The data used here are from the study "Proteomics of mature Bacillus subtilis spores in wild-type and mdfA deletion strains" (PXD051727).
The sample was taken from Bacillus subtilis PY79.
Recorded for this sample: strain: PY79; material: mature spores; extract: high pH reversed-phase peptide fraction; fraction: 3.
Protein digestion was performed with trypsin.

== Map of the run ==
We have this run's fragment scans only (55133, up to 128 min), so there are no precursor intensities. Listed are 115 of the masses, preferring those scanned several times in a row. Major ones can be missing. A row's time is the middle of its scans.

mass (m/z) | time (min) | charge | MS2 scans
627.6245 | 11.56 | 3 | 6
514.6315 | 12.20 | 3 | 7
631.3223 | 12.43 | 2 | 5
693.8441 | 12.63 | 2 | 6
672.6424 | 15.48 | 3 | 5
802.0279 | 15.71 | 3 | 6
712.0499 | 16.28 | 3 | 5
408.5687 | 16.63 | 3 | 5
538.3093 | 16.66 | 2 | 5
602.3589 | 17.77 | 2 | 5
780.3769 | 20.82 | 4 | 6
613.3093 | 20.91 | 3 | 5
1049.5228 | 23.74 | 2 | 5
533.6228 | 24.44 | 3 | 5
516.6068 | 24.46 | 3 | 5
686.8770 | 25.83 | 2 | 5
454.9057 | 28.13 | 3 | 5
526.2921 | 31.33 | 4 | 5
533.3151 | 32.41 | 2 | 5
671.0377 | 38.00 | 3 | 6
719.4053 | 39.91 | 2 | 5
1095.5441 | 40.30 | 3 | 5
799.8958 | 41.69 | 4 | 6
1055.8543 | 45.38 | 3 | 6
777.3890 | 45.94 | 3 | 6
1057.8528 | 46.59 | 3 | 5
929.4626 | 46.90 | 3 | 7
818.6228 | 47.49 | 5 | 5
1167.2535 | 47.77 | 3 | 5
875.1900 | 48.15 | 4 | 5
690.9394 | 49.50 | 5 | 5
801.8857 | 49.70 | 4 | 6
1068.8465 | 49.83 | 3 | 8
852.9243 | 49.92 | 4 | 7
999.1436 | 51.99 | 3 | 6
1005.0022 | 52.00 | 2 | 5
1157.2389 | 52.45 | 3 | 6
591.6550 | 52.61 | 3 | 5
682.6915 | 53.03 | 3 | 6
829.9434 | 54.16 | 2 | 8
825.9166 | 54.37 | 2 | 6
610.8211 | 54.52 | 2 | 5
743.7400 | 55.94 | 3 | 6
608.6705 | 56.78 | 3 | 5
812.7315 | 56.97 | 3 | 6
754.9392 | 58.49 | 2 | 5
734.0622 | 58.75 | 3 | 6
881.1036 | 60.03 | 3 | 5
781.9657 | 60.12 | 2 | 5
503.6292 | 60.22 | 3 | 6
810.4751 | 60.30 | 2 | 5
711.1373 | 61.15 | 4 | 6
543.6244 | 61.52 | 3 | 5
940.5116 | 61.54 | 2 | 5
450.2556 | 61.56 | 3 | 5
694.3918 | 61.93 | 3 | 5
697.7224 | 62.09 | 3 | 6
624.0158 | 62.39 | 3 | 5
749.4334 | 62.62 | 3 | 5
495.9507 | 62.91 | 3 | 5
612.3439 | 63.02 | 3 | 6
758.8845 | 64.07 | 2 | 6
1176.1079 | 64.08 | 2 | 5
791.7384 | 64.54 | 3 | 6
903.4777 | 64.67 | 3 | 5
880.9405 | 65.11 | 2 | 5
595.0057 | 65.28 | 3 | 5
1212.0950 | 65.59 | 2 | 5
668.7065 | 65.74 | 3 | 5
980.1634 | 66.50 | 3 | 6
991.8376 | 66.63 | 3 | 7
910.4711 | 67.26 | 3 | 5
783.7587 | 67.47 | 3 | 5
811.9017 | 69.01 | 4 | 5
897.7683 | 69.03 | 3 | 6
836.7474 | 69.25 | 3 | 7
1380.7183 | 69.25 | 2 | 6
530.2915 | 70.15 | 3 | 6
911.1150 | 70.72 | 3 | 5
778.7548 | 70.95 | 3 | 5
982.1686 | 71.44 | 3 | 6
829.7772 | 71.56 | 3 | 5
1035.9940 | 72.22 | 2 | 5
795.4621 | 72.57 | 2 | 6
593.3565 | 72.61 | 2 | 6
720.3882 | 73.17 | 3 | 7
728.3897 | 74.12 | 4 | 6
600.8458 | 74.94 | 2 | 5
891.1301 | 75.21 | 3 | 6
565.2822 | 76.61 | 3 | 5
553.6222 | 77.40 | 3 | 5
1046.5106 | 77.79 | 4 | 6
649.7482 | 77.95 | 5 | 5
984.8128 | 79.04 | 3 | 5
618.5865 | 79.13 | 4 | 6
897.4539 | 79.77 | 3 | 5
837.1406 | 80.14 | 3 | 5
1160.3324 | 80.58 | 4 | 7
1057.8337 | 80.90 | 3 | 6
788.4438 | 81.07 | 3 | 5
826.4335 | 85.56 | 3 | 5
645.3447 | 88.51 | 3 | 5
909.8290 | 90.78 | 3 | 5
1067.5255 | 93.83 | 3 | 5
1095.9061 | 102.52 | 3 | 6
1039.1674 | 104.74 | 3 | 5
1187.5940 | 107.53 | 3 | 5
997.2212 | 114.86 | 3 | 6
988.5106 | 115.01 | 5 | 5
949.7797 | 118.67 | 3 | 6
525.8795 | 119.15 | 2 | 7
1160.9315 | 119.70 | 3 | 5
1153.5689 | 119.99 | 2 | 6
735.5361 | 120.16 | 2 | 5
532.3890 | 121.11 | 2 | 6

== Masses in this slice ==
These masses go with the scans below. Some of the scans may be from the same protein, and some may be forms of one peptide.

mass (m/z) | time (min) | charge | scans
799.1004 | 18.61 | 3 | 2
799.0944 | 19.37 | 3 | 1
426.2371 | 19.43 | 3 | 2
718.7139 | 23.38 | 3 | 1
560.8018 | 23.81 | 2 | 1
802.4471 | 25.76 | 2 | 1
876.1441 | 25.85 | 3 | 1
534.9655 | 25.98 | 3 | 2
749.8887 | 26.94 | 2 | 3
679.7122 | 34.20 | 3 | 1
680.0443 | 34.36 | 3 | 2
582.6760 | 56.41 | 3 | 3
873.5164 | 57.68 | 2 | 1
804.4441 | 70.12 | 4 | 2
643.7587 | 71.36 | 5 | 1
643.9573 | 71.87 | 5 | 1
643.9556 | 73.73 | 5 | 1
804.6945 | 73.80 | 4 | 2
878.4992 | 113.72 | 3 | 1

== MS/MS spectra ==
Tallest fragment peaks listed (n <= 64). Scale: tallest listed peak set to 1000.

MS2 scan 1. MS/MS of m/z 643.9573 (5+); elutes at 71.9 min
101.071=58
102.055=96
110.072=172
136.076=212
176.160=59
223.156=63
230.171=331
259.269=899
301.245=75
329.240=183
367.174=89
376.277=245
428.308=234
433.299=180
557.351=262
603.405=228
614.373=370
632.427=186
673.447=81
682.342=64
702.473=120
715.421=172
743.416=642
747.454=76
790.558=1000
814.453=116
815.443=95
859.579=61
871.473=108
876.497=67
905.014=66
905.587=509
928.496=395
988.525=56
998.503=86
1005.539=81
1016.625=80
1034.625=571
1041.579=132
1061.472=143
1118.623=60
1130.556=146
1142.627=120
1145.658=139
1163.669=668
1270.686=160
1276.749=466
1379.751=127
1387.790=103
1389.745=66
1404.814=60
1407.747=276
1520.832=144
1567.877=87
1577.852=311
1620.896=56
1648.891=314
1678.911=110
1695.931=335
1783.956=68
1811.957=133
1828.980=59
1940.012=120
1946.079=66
Peak assignments:
- 376.28: y1
- 790.56: y3
- 905.59: y4
- 1034.63: y5
- 1163.67: y6
- 1276.75: y7
- 1404.81: y8
- 1567.88: y9
- 1695.93: y11
- 905.01: y12^2+
- 1946.08: y13
- 329.24: b1
- 428.31: b2
- 557.35: b3
- 614.37: b4
- 743.42: b5
- 814.45: b6
- 871.47: b7
- 928.50: b8
- 1041.58: b9
- 1142.63: b10
- 1270.69: b11
- 1407.75: b12
- 1520.83: b13
- 1577.85: b14
- 1648.89: b15
- 1811.96: b16
- 1940.01: b17
- 1016.63: y5-H2O
- 1145.66: y6-H2O
- 1387.79: y8-NH3
- 1620.90: y10-H2O
- 1678.91: y11-NH3
- 1389.75: b12-H2O
- 301.25: a1
- 715.42: a5
- 1379.75: a12
- 1783.96: a16
- 367.17: internal-TQH
- 101.07: imm Q
- 102.06: imm E
- 110.07: imm H
- 136.08: imm Y
- 230.17: cleaved tag
Candidate peptides:
1. [TMT6plex]-VVEGEAGGITQHIGAYQIEEN[Deamidated]GK[TMT6plex]K[TMT6plex]: 0.99
Protein: Translation initiation factor IF-2 (infB, P17889)

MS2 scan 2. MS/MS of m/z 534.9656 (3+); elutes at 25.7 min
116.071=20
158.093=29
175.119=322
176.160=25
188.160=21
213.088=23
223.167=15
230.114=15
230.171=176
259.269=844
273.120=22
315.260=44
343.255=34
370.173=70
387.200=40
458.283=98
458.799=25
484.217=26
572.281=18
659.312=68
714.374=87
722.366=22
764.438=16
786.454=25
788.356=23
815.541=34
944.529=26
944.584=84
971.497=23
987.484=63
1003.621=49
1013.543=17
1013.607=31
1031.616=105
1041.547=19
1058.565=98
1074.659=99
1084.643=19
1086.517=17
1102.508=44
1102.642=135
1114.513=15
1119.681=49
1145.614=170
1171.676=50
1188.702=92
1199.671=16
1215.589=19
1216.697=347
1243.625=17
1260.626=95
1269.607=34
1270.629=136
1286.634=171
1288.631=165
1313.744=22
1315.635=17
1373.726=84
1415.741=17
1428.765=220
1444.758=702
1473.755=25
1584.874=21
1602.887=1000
Peak assignments:
- 175.12: y1
- 387.20: y3
- 572.28: y5
- 659.31: y6
- 788.36: y7
- 1145.61: y8
- 343.26: b1
- 458.28: b2
- 815.54: b3
- 944.58: b4
- 1031.62: b5
- 1216.70: b7
- 1313.74: b8
- 1428.77: b9
- 158.09: y1-NH3
- 273.12: y2-NH3
- 370.17: y3-NH3
- 484.22: y4-NH3
- 1243.63: y9-NH3
- 1013.61: b5-H2O
- 1084.64: b6-H2O
- 1199.67: b7-NH3
- 315.26: a1
- 1003.62: a5
- 1188.70: a7
- 1602.89: precursor
- 230.17: cleaved tag
Candidate peptides:
1. [TMT6plex]-IDK[TMT6plex]ESANPDR: 0.99
Protein: Translation initiation factor IF-2 (infB, P17889)

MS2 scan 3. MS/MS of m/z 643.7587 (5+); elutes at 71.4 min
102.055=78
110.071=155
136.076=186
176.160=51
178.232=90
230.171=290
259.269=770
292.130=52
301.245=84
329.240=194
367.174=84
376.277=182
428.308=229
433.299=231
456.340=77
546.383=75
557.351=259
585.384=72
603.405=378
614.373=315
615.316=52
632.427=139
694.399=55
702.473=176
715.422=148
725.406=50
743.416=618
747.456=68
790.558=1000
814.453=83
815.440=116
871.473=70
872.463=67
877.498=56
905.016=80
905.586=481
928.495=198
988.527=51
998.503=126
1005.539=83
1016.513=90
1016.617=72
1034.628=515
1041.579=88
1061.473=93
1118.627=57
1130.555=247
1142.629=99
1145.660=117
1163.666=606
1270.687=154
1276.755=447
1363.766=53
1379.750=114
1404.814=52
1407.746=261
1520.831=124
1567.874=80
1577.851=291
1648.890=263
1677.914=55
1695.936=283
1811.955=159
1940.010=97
Relative to scan 1, the neutral mass is about 0.99 Da lighter. Shared peaks include that scan's b12, b13, b14, b15, b16, b17, y1 and y3.
Peak assignments:
- 376.28: y1
- 790.56: y3
- 725.41: y15^3+
- 329.24: b1
- 428.31: b2
- 557.35: b3
- 614.37: b4
- 743.42: b5
- 814.45: b6
- 871.47: b7
- 928.50: b8
- 1041.58: b9
- 1142.63: b10
- 1270.69: b11
- 1407.75: b12
- 1520.83: b13
- 1577.85: b14
- 1648.89: b15
- 1811.96: b16
- 1940.01: b17
- 1016.62: y5-NH3
- 1145.66: y6-NH3
- 1677.91: y11-NH3
- 301.25: a1
- 715.42: a5
- 1379.75: a12
- 292.13: internal-YQ
- 367.17: internal-TQH
- 102.06: imm E
- 110.07: imm H
- 136.08: imm Y
- 230.17: cleaved tag
Candidate peptides:
1. [TMT6plex]-VVEGEAGGITQHIGAYQIEENGK[TMT6plex]K[TMT6plex]: 0.98
Protein: Translation initiation factor IF-2 (infB, P17889)
Probable second peptide in the scan: [TMT6plex]-IIEDDGGSNVVGLGK[TMT6plex] [z=3] - y2 433.30, b2 456.34, y3 546.38, b3 585.38, y4 603.41, y5 702.47, b5 815.44, b6 872.46, b8 1016.51, b9 1130.56

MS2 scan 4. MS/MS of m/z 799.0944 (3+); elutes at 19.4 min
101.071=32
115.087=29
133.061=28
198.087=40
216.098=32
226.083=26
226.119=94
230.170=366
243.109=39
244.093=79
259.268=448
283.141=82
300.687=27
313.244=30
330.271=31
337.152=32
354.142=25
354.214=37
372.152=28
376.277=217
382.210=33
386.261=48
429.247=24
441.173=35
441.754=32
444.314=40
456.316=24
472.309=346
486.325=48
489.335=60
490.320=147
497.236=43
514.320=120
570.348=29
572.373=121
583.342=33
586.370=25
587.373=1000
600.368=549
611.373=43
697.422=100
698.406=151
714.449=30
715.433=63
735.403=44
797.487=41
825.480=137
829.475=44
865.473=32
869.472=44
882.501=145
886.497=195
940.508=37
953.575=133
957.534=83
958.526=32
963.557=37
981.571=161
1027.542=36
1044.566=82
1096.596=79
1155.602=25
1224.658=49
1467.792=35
Peak assignments:
- 376.28: y1
- 490.32: y2
- 587.37: y3
- 715.43: y4
- 829.48: y5
- 886.50: y6
- 957.53: y7
- 1044.57: y8
- 472.31: b2
- 600.37: b3
- 300.69: b3^2+
- 697.42: b4
- 825.48: b5
- 882.50: b6
- 441.75: b6^2+
- 981.57: b7
- 570.35: y3-NH3
- 698.41: y4-NH3
- 869.47: y6-NH3
- 940.51: y7-NH3
- 1027.54: y8-NH3
- 1155.60: y9-NH3
- 583.34: b3-NH3
- 865.47: b6-NH3
- 963.56: b7-H2O
- 444.31: a2
- 572.37: a3
- 797.49: a5
- 953.58: a7
- 198.09: internal-QS-H2O
- 216.10: internal-QS
- 226.12: internal-QP
- 243.11: internal-NQ
- 283.14: internal-PQG
- 382.21: internal-PQGV
- 486.33: internal-K[TMT6plex]Q
- 101.07: imm Q
- 230.17: cleaved tag
Candidate peptides:
1. NK[TMT6plex]QPQGVNQQSAGNQPNK[TMT6plex]: 0.99
Protein: Translation initiation factor IF-2 (infB, P17889)

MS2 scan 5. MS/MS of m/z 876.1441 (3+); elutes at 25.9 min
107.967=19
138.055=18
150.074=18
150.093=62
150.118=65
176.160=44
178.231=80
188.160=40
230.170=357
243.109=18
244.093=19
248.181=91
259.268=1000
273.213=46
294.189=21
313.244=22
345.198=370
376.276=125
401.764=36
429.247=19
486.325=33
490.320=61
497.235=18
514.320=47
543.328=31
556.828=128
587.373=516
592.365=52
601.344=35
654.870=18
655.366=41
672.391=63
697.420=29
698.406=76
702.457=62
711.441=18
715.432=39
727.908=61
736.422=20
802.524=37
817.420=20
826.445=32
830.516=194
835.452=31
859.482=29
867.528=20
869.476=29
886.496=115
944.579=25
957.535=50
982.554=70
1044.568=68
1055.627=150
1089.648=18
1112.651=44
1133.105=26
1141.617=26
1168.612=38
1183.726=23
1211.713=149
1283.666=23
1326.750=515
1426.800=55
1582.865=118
Relative to scan 4, the neutral mass is about 231.15 Da heavier. The peaks in common include scan 4's y1, y2, y3, y4, y6, y7 and y8.
Peak assignments:
- 376.28: y1
- 490.32: y2
- 587.37: y3
- 294.19: y3^2+
- 715.43: y4
- 886.50: y6
- 957.54: y7
- 1044.57: y8
- 1141.62: y17^2+
- 345.20: b1
- 702.46: b2
- 830.52: b3
- 1055.63: b5
- 1112.65: b6
- 556.83: b6^2+
- 1211.71: b7
- 1326.75: b8
- 727.91: b9^2+
- 1582.87: b10
- 835.45: b11^2+
- 697.42: y4-H2O
- 698.41: y4-NH3
- 869.48: y6-NH3
- 1283.67: y10-NH3
- 1133.11: y17-NH3^2+
- 654.87: b8-H2O^2+
- 655.37: b8-NH3^2+
- 826.45: b11-H2O^2+
- 802.52: a3
- 1183.73: a7
- 243.11: internal-NQ
- 244.09: internal-N[Deamidated]Q
- 486.33: internal-K[TMT6plex]Q
- 497.24: internal-PQGVN[Deamidated]
- 711.44: internal-K[TMT6plex]QPQ
- 230.17: cleaved tag
Candidate peptides:
1. [TMT6plex]-N[Deamidated]K[TMT6plex]QPQGVN[Deamidated]QQSAGNQPNK[TMT6plex]: 0.95
Protein: Translation initiation factor IF-2 (infB, P17889)

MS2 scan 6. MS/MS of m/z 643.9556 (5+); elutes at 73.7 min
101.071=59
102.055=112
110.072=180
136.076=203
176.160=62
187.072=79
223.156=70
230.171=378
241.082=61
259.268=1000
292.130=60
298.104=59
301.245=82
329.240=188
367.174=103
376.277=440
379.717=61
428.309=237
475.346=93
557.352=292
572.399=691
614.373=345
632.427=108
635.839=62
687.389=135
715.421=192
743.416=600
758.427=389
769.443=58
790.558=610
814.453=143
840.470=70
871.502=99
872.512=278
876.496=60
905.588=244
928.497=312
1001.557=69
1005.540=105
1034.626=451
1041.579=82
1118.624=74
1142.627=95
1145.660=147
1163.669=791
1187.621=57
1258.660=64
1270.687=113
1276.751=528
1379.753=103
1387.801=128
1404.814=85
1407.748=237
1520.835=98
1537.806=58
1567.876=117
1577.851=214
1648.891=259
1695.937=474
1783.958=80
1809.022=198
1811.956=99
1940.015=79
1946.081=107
The same precursor as scan 1, but 2 min later. The peaks in common include scan 1's y4, y5, y6, y7, y8, y9, y11 and y13.
Peak assignments:
- 376.28: y1
- 790.56: y3
- 905.59: y4
- 1034.63: y5
- 1163.67: y6
- 1276.75: y7
- 1404.81: y8
- 1567.88: y9
- 1695.94: y11
- 1809.02: y12
- 1946.08: y13
- 329.24: b1
- 428.31: b2
- 557.35: b3
- 614.37: b4
- 743.42: b5
- 814.45: b6
- 928.50: b8
- 1041.58: b9
- 1142.63: b10
- 1270.69: b11
- 1407.75: b12
- 1520.84: b13
- 1577.85: b14
- 1648.89: b15
- 1811.96: b16
- 1940.02: b17
- 1145.66: y6-H2O
- 301.25: a1
- 715.42: a5
- 1379.75: a12
- 1783.96: a16
- 187.07: internal-EG
- 292.13: internal-YQ
- 367.17: internal-TQH
- 101.07: imm Q
- 102.06: imm E
- 110.07: imm H
- 136.08: imm Y
- 230.17: cleaved tag
Candidate peptides:
1. [TMT6plex]-VVEGEAGGITQHIGAYQIEEN[Deamidated]GK[TMT6plex]K[TMT6plex]: 0.99
Protein: Translation initiation factor IF-2 (infB, P17889)

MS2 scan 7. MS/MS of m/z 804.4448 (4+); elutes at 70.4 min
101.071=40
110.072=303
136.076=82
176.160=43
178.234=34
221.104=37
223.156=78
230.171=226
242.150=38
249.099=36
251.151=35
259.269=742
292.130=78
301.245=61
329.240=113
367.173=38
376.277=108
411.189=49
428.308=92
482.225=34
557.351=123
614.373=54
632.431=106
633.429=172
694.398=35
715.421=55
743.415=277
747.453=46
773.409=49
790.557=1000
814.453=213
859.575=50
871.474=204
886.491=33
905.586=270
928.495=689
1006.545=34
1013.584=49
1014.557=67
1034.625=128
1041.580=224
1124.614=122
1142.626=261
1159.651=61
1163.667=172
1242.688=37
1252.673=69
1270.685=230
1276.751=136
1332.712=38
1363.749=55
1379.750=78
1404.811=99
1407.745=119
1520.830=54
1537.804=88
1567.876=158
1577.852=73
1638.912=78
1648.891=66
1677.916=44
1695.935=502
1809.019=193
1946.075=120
The same neutral mass as scan 3, in a different charge state. Shared peaks include that scan's b10, b11, b12, b13, b14, b15, y1 and y3.
Peak assignments:
- 376.28: y1
- 790.56: y3
- 329.24: b1
- 428.31: b2
- 557.35: b3
- 614.37: b4
- 743.42: b5
- 814.45: b6
- 871.47: b7
- 928.50: b8
- 1041.58: b9
- 1142.63: b10
- 1270.69: b11
- 1407.75: b12
- 1520.83: b13
- 1577.85: b14
- 1648.89: b15
- 1677.92: y11-NH3
- 1124.61: b10-H2O
- 1252.67: b11-H2O
- 301.25: a1
- 715.42: a5
- 1013.58: a9
- 1242.69: a11
- 1379.75: a12
- 223.16: internal-HI-CO
- 242.15: internal-QI
- 251.15: internal-HI
- 292.13: internal-YQ
- 367.17: internal-TQH
- 101.07: imm Q
- 110.07: imm H
- 136.08: imm Y
- 230.17: cleaved tag
Candidate peptides:
1. [TMT6plex]-VVEGEAGGITQHIGAYQIEENGK[TMT6plex]K[TMT6plex]: 0.99
Protein: Translation initiation factor IF-2 (infB, P17889)

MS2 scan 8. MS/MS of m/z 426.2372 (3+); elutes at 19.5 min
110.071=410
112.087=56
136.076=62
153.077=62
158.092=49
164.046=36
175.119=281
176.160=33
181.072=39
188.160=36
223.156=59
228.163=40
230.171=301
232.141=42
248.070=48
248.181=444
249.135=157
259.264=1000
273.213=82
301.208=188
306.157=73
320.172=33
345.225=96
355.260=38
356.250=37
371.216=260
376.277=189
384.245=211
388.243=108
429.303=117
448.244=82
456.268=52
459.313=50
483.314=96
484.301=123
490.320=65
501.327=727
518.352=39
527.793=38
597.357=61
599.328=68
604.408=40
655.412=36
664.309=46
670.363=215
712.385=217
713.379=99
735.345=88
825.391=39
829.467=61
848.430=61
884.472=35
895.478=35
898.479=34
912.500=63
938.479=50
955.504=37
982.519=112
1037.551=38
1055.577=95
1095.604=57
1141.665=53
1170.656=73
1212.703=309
Peak assignments:
- 175.12: y1
- 388.24: y3
- 501.33: y4
- 829.47: y7
- 301.21: b1
- 448.24: b2
- 158.09: y1-NH3
- 371.22: y3-NH3
- 483.31: y4-H2O
- 484.30: y4-NH3
- 599.33: y5-NH3
- 712.39: y6-H2O
- 912.50: y8-CH4SO
- 384.25: b2-CH4SO
- 597.36: b4-CH4SO
- 273.21: a1
- 112.09: imm R-NH3
- 230.17: cleaved tag
Candidate peptides:
1. [TMT6plex]-AM[Oxidation]VNDIGRR: 0.99
Protein: Translation initiation factor IF-2 (infB, P17889)

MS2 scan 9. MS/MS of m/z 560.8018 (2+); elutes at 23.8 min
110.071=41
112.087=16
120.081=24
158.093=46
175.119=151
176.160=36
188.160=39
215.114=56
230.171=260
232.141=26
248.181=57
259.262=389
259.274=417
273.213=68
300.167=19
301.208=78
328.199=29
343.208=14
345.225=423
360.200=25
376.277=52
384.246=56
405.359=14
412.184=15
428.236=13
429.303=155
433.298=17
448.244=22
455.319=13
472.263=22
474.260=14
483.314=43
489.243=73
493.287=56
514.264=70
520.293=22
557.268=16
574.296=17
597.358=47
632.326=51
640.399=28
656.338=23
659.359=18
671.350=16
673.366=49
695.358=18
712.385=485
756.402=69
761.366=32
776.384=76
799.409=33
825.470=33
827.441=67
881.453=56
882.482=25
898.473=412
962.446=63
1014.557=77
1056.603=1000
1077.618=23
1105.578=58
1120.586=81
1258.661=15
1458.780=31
Relative to scan 8, this peptide measures about 156.10 Da lighter. Recurring here: scan 8's b1, b2 and y1. Moved by the same mass: scan 8's y3 to 232.14 (y2 here), y4 to 345.23 (y3 here), y7 to 673.37 (y6 here).
Peak assignments:
- 175.12: y1
- 232.14: y2
- 345.23: y3
- 574.30: y5
- 673.37: y6
- 301.21: b1
- 448.24: b2
- 776.38: b5
- 158.09: y1-NH3
- 215.11: y2-NH3
- 328.20: y3-NH3
- 557.27: y5-NH3
- 656.34: y6-NH3
- 756.40: y7-CH4SO
- 384.25: b2-CH4SO
- 483.31: b3-CH4SO
- 597.36: b4-CH4SO
- 712.39: b5-CH4SO
- 825.47: b6-CH4SO
- 273.21: a1
- 112.09: imm R-NH3
- 230.17: cleaved tag
Candidate peptides:
1. [TMT6plex]-AM[Oxidation]VNDIGR: 0.99
Protein: Translation initiation factor IF-2 (infB, P17889)

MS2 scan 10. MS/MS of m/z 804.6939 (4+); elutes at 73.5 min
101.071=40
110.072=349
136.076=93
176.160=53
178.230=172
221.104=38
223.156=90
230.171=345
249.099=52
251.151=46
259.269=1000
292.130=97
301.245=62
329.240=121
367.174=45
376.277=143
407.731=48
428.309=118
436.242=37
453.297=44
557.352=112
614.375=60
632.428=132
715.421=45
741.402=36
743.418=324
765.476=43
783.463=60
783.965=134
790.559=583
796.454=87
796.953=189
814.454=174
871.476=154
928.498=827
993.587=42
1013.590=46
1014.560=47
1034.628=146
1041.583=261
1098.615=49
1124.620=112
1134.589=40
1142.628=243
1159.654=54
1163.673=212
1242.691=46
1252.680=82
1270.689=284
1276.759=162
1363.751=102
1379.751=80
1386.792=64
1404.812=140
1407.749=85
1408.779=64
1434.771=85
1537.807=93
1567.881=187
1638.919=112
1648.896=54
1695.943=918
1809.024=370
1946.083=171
The same neutral mass as scan 1, in a different charge state, but 2 min later. Shared peaks include scan 1's y3, y5, y6, y7, y8, y9, y11 and y13.
Peak assignments:
- 376.28: y1
- 790.56: y3
- 453.30: y4^2+
- 1034.63: y5
- 1163.67: y6
- 1276.76: y7
- 1404.81: y8
- 1567.88: y9
- 1638.92: y10
- 1695.94: y11
- 1809.02: y12
- 1946.08: y13
- 329.24: b1
- 428.31: b2
- 557.35: b3
- 614.38: b4
- 743.42: b5
- 814.45: b6
- 871.48: b7
- 928.50: b8
- 1041.58: b9
- 1142.63: b10
- 1270.69: b11
- 1407.75: b12
- 1648.90: b15
- 1124.62: b10-H2O
- 1252.68: b11-H2O
- 301.25: a1
- 715.42: a5
- 1013.59: a9
- 1242.69: a11
- 1379.75: a12
- 223.16: internal-HI-CO
- 251.15: internal-HI
- 292.13: internal-YQ
- 367.17: internal-TQH
- 101.07: imm Q
- 110.07: imm H
- 136.08: imm Y
- 230.17: cleaved tag
Candidate peptides:
1. [TMT6plex]-VVEGEAGGITQHIGAYQIEEN[Deamidated]GK[TMT6plex]K[TMT6plex]: 0.99
Protein: Translation initiation factor IF-2 (infB, P17889)

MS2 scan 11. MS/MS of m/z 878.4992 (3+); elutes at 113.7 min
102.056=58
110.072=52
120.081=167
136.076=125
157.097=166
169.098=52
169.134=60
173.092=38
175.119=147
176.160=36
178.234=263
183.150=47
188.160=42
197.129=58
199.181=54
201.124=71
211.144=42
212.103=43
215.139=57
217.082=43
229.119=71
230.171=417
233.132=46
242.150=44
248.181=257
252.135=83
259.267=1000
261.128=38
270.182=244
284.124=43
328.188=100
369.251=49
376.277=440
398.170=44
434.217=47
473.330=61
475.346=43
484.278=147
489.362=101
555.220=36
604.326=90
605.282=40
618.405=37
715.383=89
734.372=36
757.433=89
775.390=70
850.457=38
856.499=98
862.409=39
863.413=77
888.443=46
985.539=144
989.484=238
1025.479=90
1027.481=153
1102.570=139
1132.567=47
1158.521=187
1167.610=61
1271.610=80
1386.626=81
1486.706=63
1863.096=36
Peak assignments:
- 376.28: y1
- 489.36: y2
- 618.41: y3
- 757.43: b5
- 856.50: b6
- 985.54: b7
- 1132.57: b8
- 102.06: imm E
- 230.17: cleaved tag
Candidate peptides:
1. [TMT6plex]-GIDELVEM[Oxidation]ILLVSEVEELK[TMT6plex] isolated at M+1: 0.75
Protein: Translation initiation factor IF-2 (infB, P17889), if the peptide is right

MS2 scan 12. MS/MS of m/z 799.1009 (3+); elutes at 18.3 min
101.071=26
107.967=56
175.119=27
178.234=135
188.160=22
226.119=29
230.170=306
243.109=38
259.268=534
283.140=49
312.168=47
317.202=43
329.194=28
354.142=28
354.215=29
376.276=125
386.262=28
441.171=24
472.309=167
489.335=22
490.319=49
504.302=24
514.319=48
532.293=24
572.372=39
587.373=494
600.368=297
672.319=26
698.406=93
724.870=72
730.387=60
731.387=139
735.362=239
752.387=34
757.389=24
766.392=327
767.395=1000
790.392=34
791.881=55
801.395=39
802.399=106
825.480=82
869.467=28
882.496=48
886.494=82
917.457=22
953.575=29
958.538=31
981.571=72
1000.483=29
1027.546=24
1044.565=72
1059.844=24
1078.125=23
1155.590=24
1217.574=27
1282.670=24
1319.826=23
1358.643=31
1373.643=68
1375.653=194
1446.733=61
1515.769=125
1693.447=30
Same precursor as scan 4. Shared peaks include scan 4's b5, b6, b7, y1, y2, y3, y6 and y8.
Peak assignments:
- 376.28: y1
- 490.32: y2
- 587.37: y3
- 886.49: y6
- 1044.57: y8
- 472.31: b2
- 600.37: b3
- 825.48: b5
- 882.50: b6
- 981.57: b7
- 698.41: y4-NH3
- 869.47: y6-NH3
- 1027.55: y8-NH3
- 1155.59: y9-NH3
- 1282.67: y10-H2O
- 572.37: a3
- 953.58: a7
- 243.11: internal-AGN
- 283.14: internal-PQG
- 101.07: imm Q
- 230.17: cleaved tag
Candidate peptides:
1. NK[TMT6plex]QPQGVNQQSAGNQPNK[TMT6plex]: 0.99
Protein: Translation initiation factor IF-2 (infB, P17889)

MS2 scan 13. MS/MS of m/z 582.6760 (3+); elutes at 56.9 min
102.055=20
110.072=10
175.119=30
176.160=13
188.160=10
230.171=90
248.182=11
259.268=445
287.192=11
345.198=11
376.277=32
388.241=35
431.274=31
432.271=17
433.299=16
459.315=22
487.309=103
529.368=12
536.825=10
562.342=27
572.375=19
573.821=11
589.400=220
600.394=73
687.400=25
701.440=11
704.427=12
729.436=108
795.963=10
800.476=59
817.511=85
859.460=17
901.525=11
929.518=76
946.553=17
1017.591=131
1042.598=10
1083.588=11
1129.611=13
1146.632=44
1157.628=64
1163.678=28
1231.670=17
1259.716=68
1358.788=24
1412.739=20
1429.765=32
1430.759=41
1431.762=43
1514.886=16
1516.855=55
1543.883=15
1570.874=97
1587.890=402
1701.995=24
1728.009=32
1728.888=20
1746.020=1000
Peak assignments:
- 175.12: y1
- 589.40: y3
- 704.43: y4
- 817.51: y5
- 946.55: y6
- 1017.59: y7
- 1146.63: y8
- 573.82: y8^2+
- 1259.72: y9
- 1358.79: y10
- 287.19: b1
- 388.24: b2
- 487.31: b3
- 600.39: b4
- 729.44: b5
- 800.48: b6
- 929.52: b7
- 1042.60: b8
- 1157.63: b9
- 1514.89: b10
- 572.38: y3-NH3
- 687.40: y4-NH3
- 1129.61: y8-NH3
- 459.32: a3
- 701.44: a5
- 901.53: a7
- 1746.02: precursor
- 102.06: imm E
- 230.17: cleaved tag
Candidate peptides:
1. [TMT6plex]-GTVIEAELDK[TMT6plex]GR: 0.99
Protein: Translation initiation factor IF-2 (infB, P17889)

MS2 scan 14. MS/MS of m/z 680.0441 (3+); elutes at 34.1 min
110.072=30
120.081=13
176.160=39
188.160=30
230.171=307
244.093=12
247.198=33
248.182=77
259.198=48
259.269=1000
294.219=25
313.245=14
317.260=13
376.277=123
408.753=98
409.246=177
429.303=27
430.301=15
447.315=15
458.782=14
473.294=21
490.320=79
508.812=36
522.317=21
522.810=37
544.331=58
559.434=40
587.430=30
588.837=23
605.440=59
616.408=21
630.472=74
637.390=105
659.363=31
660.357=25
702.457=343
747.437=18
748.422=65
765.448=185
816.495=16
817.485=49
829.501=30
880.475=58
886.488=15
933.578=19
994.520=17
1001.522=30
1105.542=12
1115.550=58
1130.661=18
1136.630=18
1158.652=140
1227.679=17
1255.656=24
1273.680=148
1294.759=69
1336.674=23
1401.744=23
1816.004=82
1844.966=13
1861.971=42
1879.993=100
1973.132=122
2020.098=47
Peak assignments:
- 376.28: y1
- 490.32: y2
- 637.39: y3
- 765.45: y4
- 880.48: y5
- 994.52: y6
- 1336.67: y9
- 587.43: b1
- 294.22: b1^2+
- 702.46: b2
- 817.49: b3
- 409.25: b3^2+
- 458.78: b4^2+
- 522.81: b5^2+
- 1158.65: b6
- 1273.68: b7
- 1401.74: b8
- 473.29: y2-NH3
- 747.44: y4-H2O
- 748.42: y4-NH3
- 1105.54: y7-NH3
- 559.43: a1
- 1130.66: a6
- 120.08: imm F
- 230.17: cleaved tag
Candidate peptides:
1. [TMT6plex]-K[TMT6plex]N[Deamidated]DVQNN[Deamidated]QFNK[TMT6plex]: 0.99
Protein: Translation initiation factor IF-2 (infB, P17889)

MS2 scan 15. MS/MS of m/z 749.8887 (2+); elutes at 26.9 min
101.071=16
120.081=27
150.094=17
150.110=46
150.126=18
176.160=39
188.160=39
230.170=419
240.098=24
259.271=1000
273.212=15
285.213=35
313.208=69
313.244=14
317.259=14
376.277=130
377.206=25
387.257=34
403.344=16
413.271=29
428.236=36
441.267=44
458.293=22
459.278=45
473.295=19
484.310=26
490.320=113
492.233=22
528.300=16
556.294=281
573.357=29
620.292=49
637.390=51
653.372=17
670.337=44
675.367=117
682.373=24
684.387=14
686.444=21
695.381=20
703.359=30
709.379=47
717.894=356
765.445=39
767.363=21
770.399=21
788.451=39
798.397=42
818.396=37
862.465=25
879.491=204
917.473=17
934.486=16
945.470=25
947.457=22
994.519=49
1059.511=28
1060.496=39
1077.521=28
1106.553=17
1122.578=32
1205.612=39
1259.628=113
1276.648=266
Peak assignments:
- 376.28: y1
- 490.32: y2
- 637.39: y3
- 765.45: y4
- 879.49: y5
- 994.52: y6
- 1122.58: y7
- 377.21: b1
- 620.29: b3
- 473.30: y2-NH3
- 862.47: y5-NH3
- 441.27: b2-CH4SO
- 556.29: b3-CH4SO
- 670.34: b4-CH4SO
- 798.40: b5-CH4SO
- 945.47: b6-CH4SO
- 1059.51: b7-CH4SO
- 717.89: precursor-CH4SO^2+
- 101.07: imm Q
- 120.08: imm F
- 230.17: cleaved tag
Candidate peptides:
1. [TMT6plex]-M[Oxidation]QN[Deamidated]NQFNK[TMT6plex]: 0.99
Protein: a variant or close relative of Translation initiation factor IF-2 (infB, P17889)

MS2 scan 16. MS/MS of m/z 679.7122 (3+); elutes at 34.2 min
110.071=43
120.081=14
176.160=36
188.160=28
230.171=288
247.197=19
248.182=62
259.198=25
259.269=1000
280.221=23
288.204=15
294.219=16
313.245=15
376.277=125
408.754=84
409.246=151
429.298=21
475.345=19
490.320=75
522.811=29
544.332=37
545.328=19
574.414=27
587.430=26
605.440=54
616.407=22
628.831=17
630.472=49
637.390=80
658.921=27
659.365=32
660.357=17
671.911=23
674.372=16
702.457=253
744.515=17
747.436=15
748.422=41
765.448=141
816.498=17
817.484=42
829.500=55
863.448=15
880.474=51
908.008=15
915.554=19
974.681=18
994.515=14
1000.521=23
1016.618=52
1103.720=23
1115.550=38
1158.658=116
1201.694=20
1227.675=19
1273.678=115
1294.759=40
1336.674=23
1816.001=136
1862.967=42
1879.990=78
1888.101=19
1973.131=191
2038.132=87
Against scan 14, this peptide measures about 1.00 Da lighter. Shared peaks include that scan's b1^2+, y1, y2, y3, y4, y5, y6 and y9. Shifted by that mass, divided by the ion's charge: scan 14's b3 to 816.50, b3^2+ to 408.75.
Peak assignments:
- 376.28: y1
- 490.32: y2
- 637.39: y3
- 765.45: y4
- 880.47: y5
- 994.52: y6
- 1336.67: y9
- 587.43: b1
- 294.22: b1^2+
- 816.50: b3
- 408.75: b3^2+
- 747.44: y4-H2O
- 748.42: y4-NH3
- 863.45: y5-NH3
- 120.08: imm F
- 230.17: cleaved tag
Candidate peptides:
1. [TMT6plex]-K[TMT6plex]NDVQNN[Deamidated]QFNK[TMT6plex]: 0.85
2. [TMT6plex]-K[TMT6plex]N[Deamidated]DVQNNQFNK[TMT6plex]: 0.10
Protein: Translation initiation factor IF-2 (infB, P17889)

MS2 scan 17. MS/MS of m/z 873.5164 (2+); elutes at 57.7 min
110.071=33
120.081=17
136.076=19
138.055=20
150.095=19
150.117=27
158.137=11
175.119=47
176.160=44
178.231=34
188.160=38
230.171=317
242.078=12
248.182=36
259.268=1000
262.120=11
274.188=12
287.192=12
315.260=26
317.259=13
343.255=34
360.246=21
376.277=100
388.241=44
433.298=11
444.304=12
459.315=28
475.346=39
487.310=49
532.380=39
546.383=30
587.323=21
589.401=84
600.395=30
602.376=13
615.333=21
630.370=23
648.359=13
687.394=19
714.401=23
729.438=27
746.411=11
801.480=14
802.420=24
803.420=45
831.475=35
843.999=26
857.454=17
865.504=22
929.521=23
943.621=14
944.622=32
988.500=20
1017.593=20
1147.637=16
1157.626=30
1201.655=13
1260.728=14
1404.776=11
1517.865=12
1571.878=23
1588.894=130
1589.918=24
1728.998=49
The same neutral mass as scan 13, at another charge. Shared peaks include scan 13's b3, b4, b5, b7, b9, y1, y3 and y7.
Peak assignments:
- 175.12: y1
- 589.40: y3
- 1017.59: y7
- 630.37: y9^2+
- 287.19: b1
- 388.24: b2
- 487.31: b3
- 600.40: b4
- 729.44: b5
- 929.52: b7
- 1157.63: b9
- 360.25: a2
- 459.32: a3
- 230.17: cleaved tag
Candidate peptides:
1. [TMT6plex]-GTVIEAELDK[TMT6plex]GR: 0.90
Protein: Translation initiation factor IF-2 (infB, P17889)

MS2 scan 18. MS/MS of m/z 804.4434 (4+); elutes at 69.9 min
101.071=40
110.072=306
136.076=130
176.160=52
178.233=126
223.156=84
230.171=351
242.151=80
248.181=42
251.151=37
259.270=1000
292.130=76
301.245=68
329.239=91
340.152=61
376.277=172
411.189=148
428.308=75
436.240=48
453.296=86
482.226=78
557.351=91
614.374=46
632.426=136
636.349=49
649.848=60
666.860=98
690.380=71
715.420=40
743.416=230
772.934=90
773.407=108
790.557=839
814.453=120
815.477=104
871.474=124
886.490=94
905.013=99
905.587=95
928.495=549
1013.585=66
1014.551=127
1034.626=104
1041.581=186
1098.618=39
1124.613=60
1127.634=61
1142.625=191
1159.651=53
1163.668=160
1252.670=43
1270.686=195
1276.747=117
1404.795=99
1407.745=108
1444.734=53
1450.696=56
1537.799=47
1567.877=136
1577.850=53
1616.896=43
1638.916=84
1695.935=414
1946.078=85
The same precursor as scan 7. Recurring here: scan 7's b8, b9, b10, b11, b12, b14, y1 and y3.
Peak assignments:
- 376.28: y1
- 790.56: y3
- 329.24: b1
- 428.31: b2
- 557.35: b3
- 614.37: b4
- 743.42: b5
- 814.45: b6
- 871.47: b7
- 928.50: b8
- 1041.58: b9
- 1142.63: b10
- 1270.69: b11
- 1407.75: b12
- 1577.85: b14
- 1124.61: b10-H2O
- 1252.67: b11-H2O
- 301.25: a1
- 715.42: a5
- 1013.59: a9
- 223.16: internal-HI-CO
- 242.15: internal-QI
- 251.15: internal-HI
- 292.13: internal-YQ
- 101.07: imm Q
- 110.07: imm H
- 136.08: imm Y
- 230.17: cleaved tag
Candidate peptides:
1. [TMT6plex]-VVEGEAGGITQHIGAYQIEENGK[TMT6plex]K[TMT6plex]: 0.90
Protein: Translation initiation factor IF-2 (infB, P17889)

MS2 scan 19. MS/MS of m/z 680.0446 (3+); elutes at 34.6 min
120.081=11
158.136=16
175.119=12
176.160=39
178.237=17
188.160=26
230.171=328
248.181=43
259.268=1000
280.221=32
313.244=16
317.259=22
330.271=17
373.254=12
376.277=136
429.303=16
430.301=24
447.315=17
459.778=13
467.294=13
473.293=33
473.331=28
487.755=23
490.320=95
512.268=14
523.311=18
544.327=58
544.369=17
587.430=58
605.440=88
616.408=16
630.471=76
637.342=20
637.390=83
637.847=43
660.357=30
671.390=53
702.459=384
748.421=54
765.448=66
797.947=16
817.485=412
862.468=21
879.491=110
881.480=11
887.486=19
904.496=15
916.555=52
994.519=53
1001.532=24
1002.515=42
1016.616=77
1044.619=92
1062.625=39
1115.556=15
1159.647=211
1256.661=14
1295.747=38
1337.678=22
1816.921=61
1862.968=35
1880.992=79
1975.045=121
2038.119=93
Same precursor as scan 14. A modification may sit on another residue here, which would move the fragments between the two sites. Recurring here: scan 14's b1, b2, b3, y1, y2, y3, y4 and y6.
Peak assignments:
- 376.28: y1
- 490.32: y2
- 637.39: y3
- 765.45: y4
- 879.49: y5
- 994.52: y6
- 587.43: b1
- 702.46: b2
- 817.49: b3
- 916.56: b4
- 1044.62: b5
- 1159.65: b6
- 637.34: b7^2+
- 473.29: y2-NH3
- 748.42: y4-NH3
- 862.47: y5-NH3
- 1256.66: b7-NH3
- 1016.62: a5
- 2038.12: precursor
- 120.08: imm F
- 230.17: cleaved tag
Candidate peptides:
1. [TMT6plex]-K[TMT6plex]N[Deamidated]DVQN[Deamidated]NQFNK[TMT6plex]: 0.99
Protein: Translation initiation factor IF-2 (infB, P17889)

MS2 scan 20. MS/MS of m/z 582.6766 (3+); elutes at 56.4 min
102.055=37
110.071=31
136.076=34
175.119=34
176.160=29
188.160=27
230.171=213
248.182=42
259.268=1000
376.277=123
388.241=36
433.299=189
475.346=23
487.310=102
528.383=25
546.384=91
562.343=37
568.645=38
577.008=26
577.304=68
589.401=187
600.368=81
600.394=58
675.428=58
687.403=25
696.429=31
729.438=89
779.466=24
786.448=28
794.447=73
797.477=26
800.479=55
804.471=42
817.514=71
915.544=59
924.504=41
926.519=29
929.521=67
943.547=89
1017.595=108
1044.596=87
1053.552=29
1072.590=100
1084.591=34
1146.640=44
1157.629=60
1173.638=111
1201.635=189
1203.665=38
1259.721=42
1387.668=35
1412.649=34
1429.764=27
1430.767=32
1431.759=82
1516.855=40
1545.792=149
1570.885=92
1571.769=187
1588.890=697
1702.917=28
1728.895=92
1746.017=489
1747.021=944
Same precursor as scan 13. Recurring here: scan 13's b7, b9, y1, y3, y5, y7, y8 and y9.
Peak assignments:
- 175.12: y1
- 589.40: y3
- 817.51: y5
- 1017.60: y7
- 1146.64: y8
- 1259.72: y9
- 388.24: b2
- 487.31: b3
- 600.39: b4
- 729.44: b5
- 800.48: b6
- 929.52: b7
- 1157.63: b9
- 687.40: y4-NH3
- 577.01: precursor-NH3^3+
- 1746.02: precursor
- 102.06: imm E
- 230.17: cleaved tag
- 1747.02: precursor M+1
Candidate peptides:
1. [TMT6plex]-GTVIEAELDK[TMT6plex]GR: 0.90
Protein: Translation initiation factor IF-2 (infB, P17889)
Probable second peptide in the scan: [TMT6plex]-VRDLTEEELGK[TMT6plex] [z=3] - y1 376.28, y2 433.30, y3 546.38, b3 600.37, y4 675.43, y5 804.47, b6 943.55, b7 1072.59, b8 1201.64

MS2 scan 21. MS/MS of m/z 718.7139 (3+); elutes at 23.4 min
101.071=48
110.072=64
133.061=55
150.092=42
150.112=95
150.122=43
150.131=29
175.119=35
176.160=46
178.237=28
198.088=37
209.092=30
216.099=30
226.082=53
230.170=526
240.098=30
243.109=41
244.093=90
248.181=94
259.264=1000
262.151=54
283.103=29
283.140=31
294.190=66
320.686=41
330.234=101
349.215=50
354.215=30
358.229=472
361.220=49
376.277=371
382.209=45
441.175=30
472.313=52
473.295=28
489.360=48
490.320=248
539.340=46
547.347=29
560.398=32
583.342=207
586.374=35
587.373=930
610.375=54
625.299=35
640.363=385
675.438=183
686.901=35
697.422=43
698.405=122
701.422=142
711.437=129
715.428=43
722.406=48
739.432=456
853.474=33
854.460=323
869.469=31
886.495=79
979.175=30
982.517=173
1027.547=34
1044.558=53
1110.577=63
Relative to scan 5, this peptide measures about 472.29 Da lighter. Recurring here: scan 5's y1, y2, y3, y3^2+, y4, y6 and y8. Moved by the same mass: that scan's b3 to 358.23 (b1 here), b5 to 583.34 (b3 here), b6 to 640.36 (b4 here), b7 to 739.43 (b5 here), b8 to 854.46 (b6 here).
Peak assignments:
- 376.28: y1
- 490.32: y2
- 587.37: y3
- 294.19: y3^2+
- 715.43: y4
- 886.50: y6
- 1044.56: y8
- 358.23: b1
- 583.34: b3
- 640.36: b4
- 739.43: b5
- 854.46: b6
- 982.52: b7
- 1110.58: b8
- 473.30: y2-NH3
- 697.42: y4-H2O
- 698.41: y4-NH3
- 869.47: y6-NH3
- 1027.55: y8-NH3
- 722.41: b5-NH3
- 330.23: a1
- 711.44: a5
- 198.09: internal-QS-H2O
- 216.10: internal-QS
- 243.11: internal-NQ
- 244.09: internal-N[Deamidated]Q
- 283.14: internal-PQG
- 382.21: internal-PQGV
- 625.30: internal-PQGVN[Deamidated]Q
- 101.07: imm Q
- 230.17: cleaved tag
Candidate peptides:
1. [TMT6plex]-QPQGVN[Deamidated]QQSAGNQPNK[TMT6plex]: 0.90
2. [TMT6plex]-QPQGVNQ[Deamidated]QSAGNQPNK[TMT6plex]: 0.10
Protein: Translation initiation factor IF-2 (infB, P17889)

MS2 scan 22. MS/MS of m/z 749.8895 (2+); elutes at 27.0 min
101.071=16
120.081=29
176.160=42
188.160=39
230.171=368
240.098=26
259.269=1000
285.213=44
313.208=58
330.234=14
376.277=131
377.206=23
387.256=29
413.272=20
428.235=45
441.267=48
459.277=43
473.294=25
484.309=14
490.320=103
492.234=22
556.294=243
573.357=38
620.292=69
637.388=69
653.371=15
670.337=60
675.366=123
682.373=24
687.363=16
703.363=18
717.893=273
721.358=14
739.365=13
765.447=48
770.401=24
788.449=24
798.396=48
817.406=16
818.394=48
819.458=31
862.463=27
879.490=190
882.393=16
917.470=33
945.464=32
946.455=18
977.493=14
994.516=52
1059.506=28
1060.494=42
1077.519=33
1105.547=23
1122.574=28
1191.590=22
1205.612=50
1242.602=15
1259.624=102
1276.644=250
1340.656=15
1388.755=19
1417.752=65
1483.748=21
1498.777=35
Same precursor as scan 15 and at about the same time. Recurring here: scan 15's b3, y1, y2, y3, y4, y5, y6 and y7.
Peak assignments:
- 376.28: y1
- 490.32: y2
- 637.39: y3
- 765.45: y4
- 879.49: y5
- 994.52: y6
- 1122.57: y7
- 377.21: b1
- 620.29: b3
- 473.29: y2-NH3
- 862.46: y5-NH3
- 977.49: y6-NH3
- 1105.55: y7-NH3
- 441.27: b2-CH4SO
- 556.29: b3-CH4SO
- 670.34: b4-CH4SO
- 798.40: b5-CH4SO
- 945.46: b6-CH4SO
- 1059.51: b7-CH4SO
- 717.89: precursor-CH4SO^2+
- 1498.78: precursor
- 101.07: imm Q
- 120.08: imm F
- 230.17: cleaved tag
Candidate peptides:
1. [TMT6plex]-M[Oxidation]QN[Deamidated]NQFNK[TMT6plex]: 0.99
Protein: a variant or close relative of Translation initiation factor IF-2 (infB, P17889)

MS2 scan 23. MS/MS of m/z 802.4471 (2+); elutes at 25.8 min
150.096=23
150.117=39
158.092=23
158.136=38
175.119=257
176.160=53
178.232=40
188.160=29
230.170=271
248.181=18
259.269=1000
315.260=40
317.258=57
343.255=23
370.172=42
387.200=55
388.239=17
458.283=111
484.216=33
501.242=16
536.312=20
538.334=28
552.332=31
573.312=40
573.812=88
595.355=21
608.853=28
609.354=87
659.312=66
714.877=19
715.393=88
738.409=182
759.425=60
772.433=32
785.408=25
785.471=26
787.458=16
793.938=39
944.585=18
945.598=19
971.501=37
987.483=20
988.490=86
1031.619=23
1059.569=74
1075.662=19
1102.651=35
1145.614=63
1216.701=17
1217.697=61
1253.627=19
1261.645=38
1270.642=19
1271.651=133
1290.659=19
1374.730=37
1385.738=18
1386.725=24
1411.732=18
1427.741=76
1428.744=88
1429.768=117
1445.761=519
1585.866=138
Peak assignments:
- 175.12: y1
- 387.20: y3
- 501.24: y4
- 659.31: y6
- 1145.61: y8
- 573.31: y8^2+
- 343.26: b1
- 458.28: b2
- 944.59: b4
- 1031.62: b5
- 1102.65: b6
- 1216.70: b7
- 608.85: b7^2+
- 158.09: y1-NH3
- 370.17: y3-NH3
- 484.22: y4-NH3
- 315.26: a1
- 230.17: cleaved tag
- 573.81: y8^2+ M+1
- 609.35: b7^2+ M+1
- 1217.70: b7 M+1
Candidate peptides:
1. [TMT6plex]-IDK[TMT6plex]ESANPDR isolated at M+1: 0.99
Protein: Translation initiation factor IF-2 (infB, P17889)

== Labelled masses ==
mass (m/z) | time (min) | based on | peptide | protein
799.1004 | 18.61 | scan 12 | NK[TMT6plex]QPQGVNQQSAGNQPNK[TMT6plex] | infB
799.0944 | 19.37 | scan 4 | NK[TMT6plex]QPQGVNQQSAGNQPNK[TMT6plex] | infB
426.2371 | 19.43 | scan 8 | [TMT6plex]-AM[Oxidation]VNDIGRR | infB
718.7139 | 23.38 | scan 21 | [TMT6plex]-QPQGVN[Deamidated]QQSAGNQPNK[TMT6plex] (site uncertain) | infB
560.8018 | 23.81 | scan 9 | [TMT6plex]-AM[Oxidation]VNDIGR | infB
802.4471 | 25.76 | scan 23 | [TMT6plex]-IDK[TMT6plex]ESANPDR isolated at M+1 | infB
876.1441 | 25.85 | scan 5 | [TMT6plex]-N[Deamidated]K[TMT6plex]QPQGVN[Deamidated]QQSAGNQPNK[TMT6plex] | infB
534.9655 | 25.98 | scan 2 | [TMT6plex]-IDK[TMT6plex]ESANPDR | infB
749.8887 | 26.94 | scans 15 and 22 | [TMT6plex]-M[Oxidation]QN[Deamidated]NQFNK[TMT6plex] | a variant or close relative of infB
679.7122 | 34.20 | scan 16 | [TMT6plex]-K[TMT6plex]NDVQNN[Deamidated]QFNK[TMT6plex] (site uncertain) | infB
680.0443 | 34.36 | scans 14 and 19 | [TMT6plex]-K[TMT6plex]N[Deamidated]DVQNN[Deamidated]QFNK[TMT6plex] | infB
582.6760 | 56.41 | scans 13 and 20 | [TMT6plex]-GTVIEAELDK[TMT6plex]GR | infB
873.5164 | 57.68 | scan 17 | [TMT6plex]-GTVIEAELDK[TMT6plex]GR | infB
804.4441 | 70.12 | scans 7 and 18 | [TMT6plex]-VVEGEAGGITQHIGAYQIEENGK[TMT6plex]K[TMT6plex] | infB
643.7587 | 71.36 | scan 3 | [TMT6plex]-VVEGEAGGITQHIGAYQIEENGK[TMT6plex]K[TMT6plex] | infB
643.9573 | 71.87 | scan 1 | [TMT6plex]-VVEGEAGGITQHIGAYQIEEN[Deamidated]GK[TMT6plex]K[TMT6plex] | infB
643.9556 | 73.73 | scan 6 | [TMT6plex]-VVEGEAGGITQHIGAYQIEEN[Deamidated]GK[TMT6plex]K[TMT6plex] | infB
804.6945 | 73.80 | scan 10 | [TMT6plex]-VVEGEAGGITQHIGAYQIEEN[Deamidated]GK[TMT6plex]K[TMT6plex] | infB
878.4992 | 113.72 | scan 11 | [TMT6plex]-GIDELVEM[Oxidation]ILLVSEVEELK[TMT6plex] isolated at M+1 (uncertain) | infB, if the peptide is right

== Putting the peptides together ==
- Scans 1, 2, 3, 4, 5, 6, 7, 8, 9, 10, 12, 13, 14, 15, 16, 17, 18, 19, 20, 21, 22 and 23: 9 peptides of Translation initiation factor IF-2 (infB, P17889) or of its close relatives. Scan 11 may belong here too.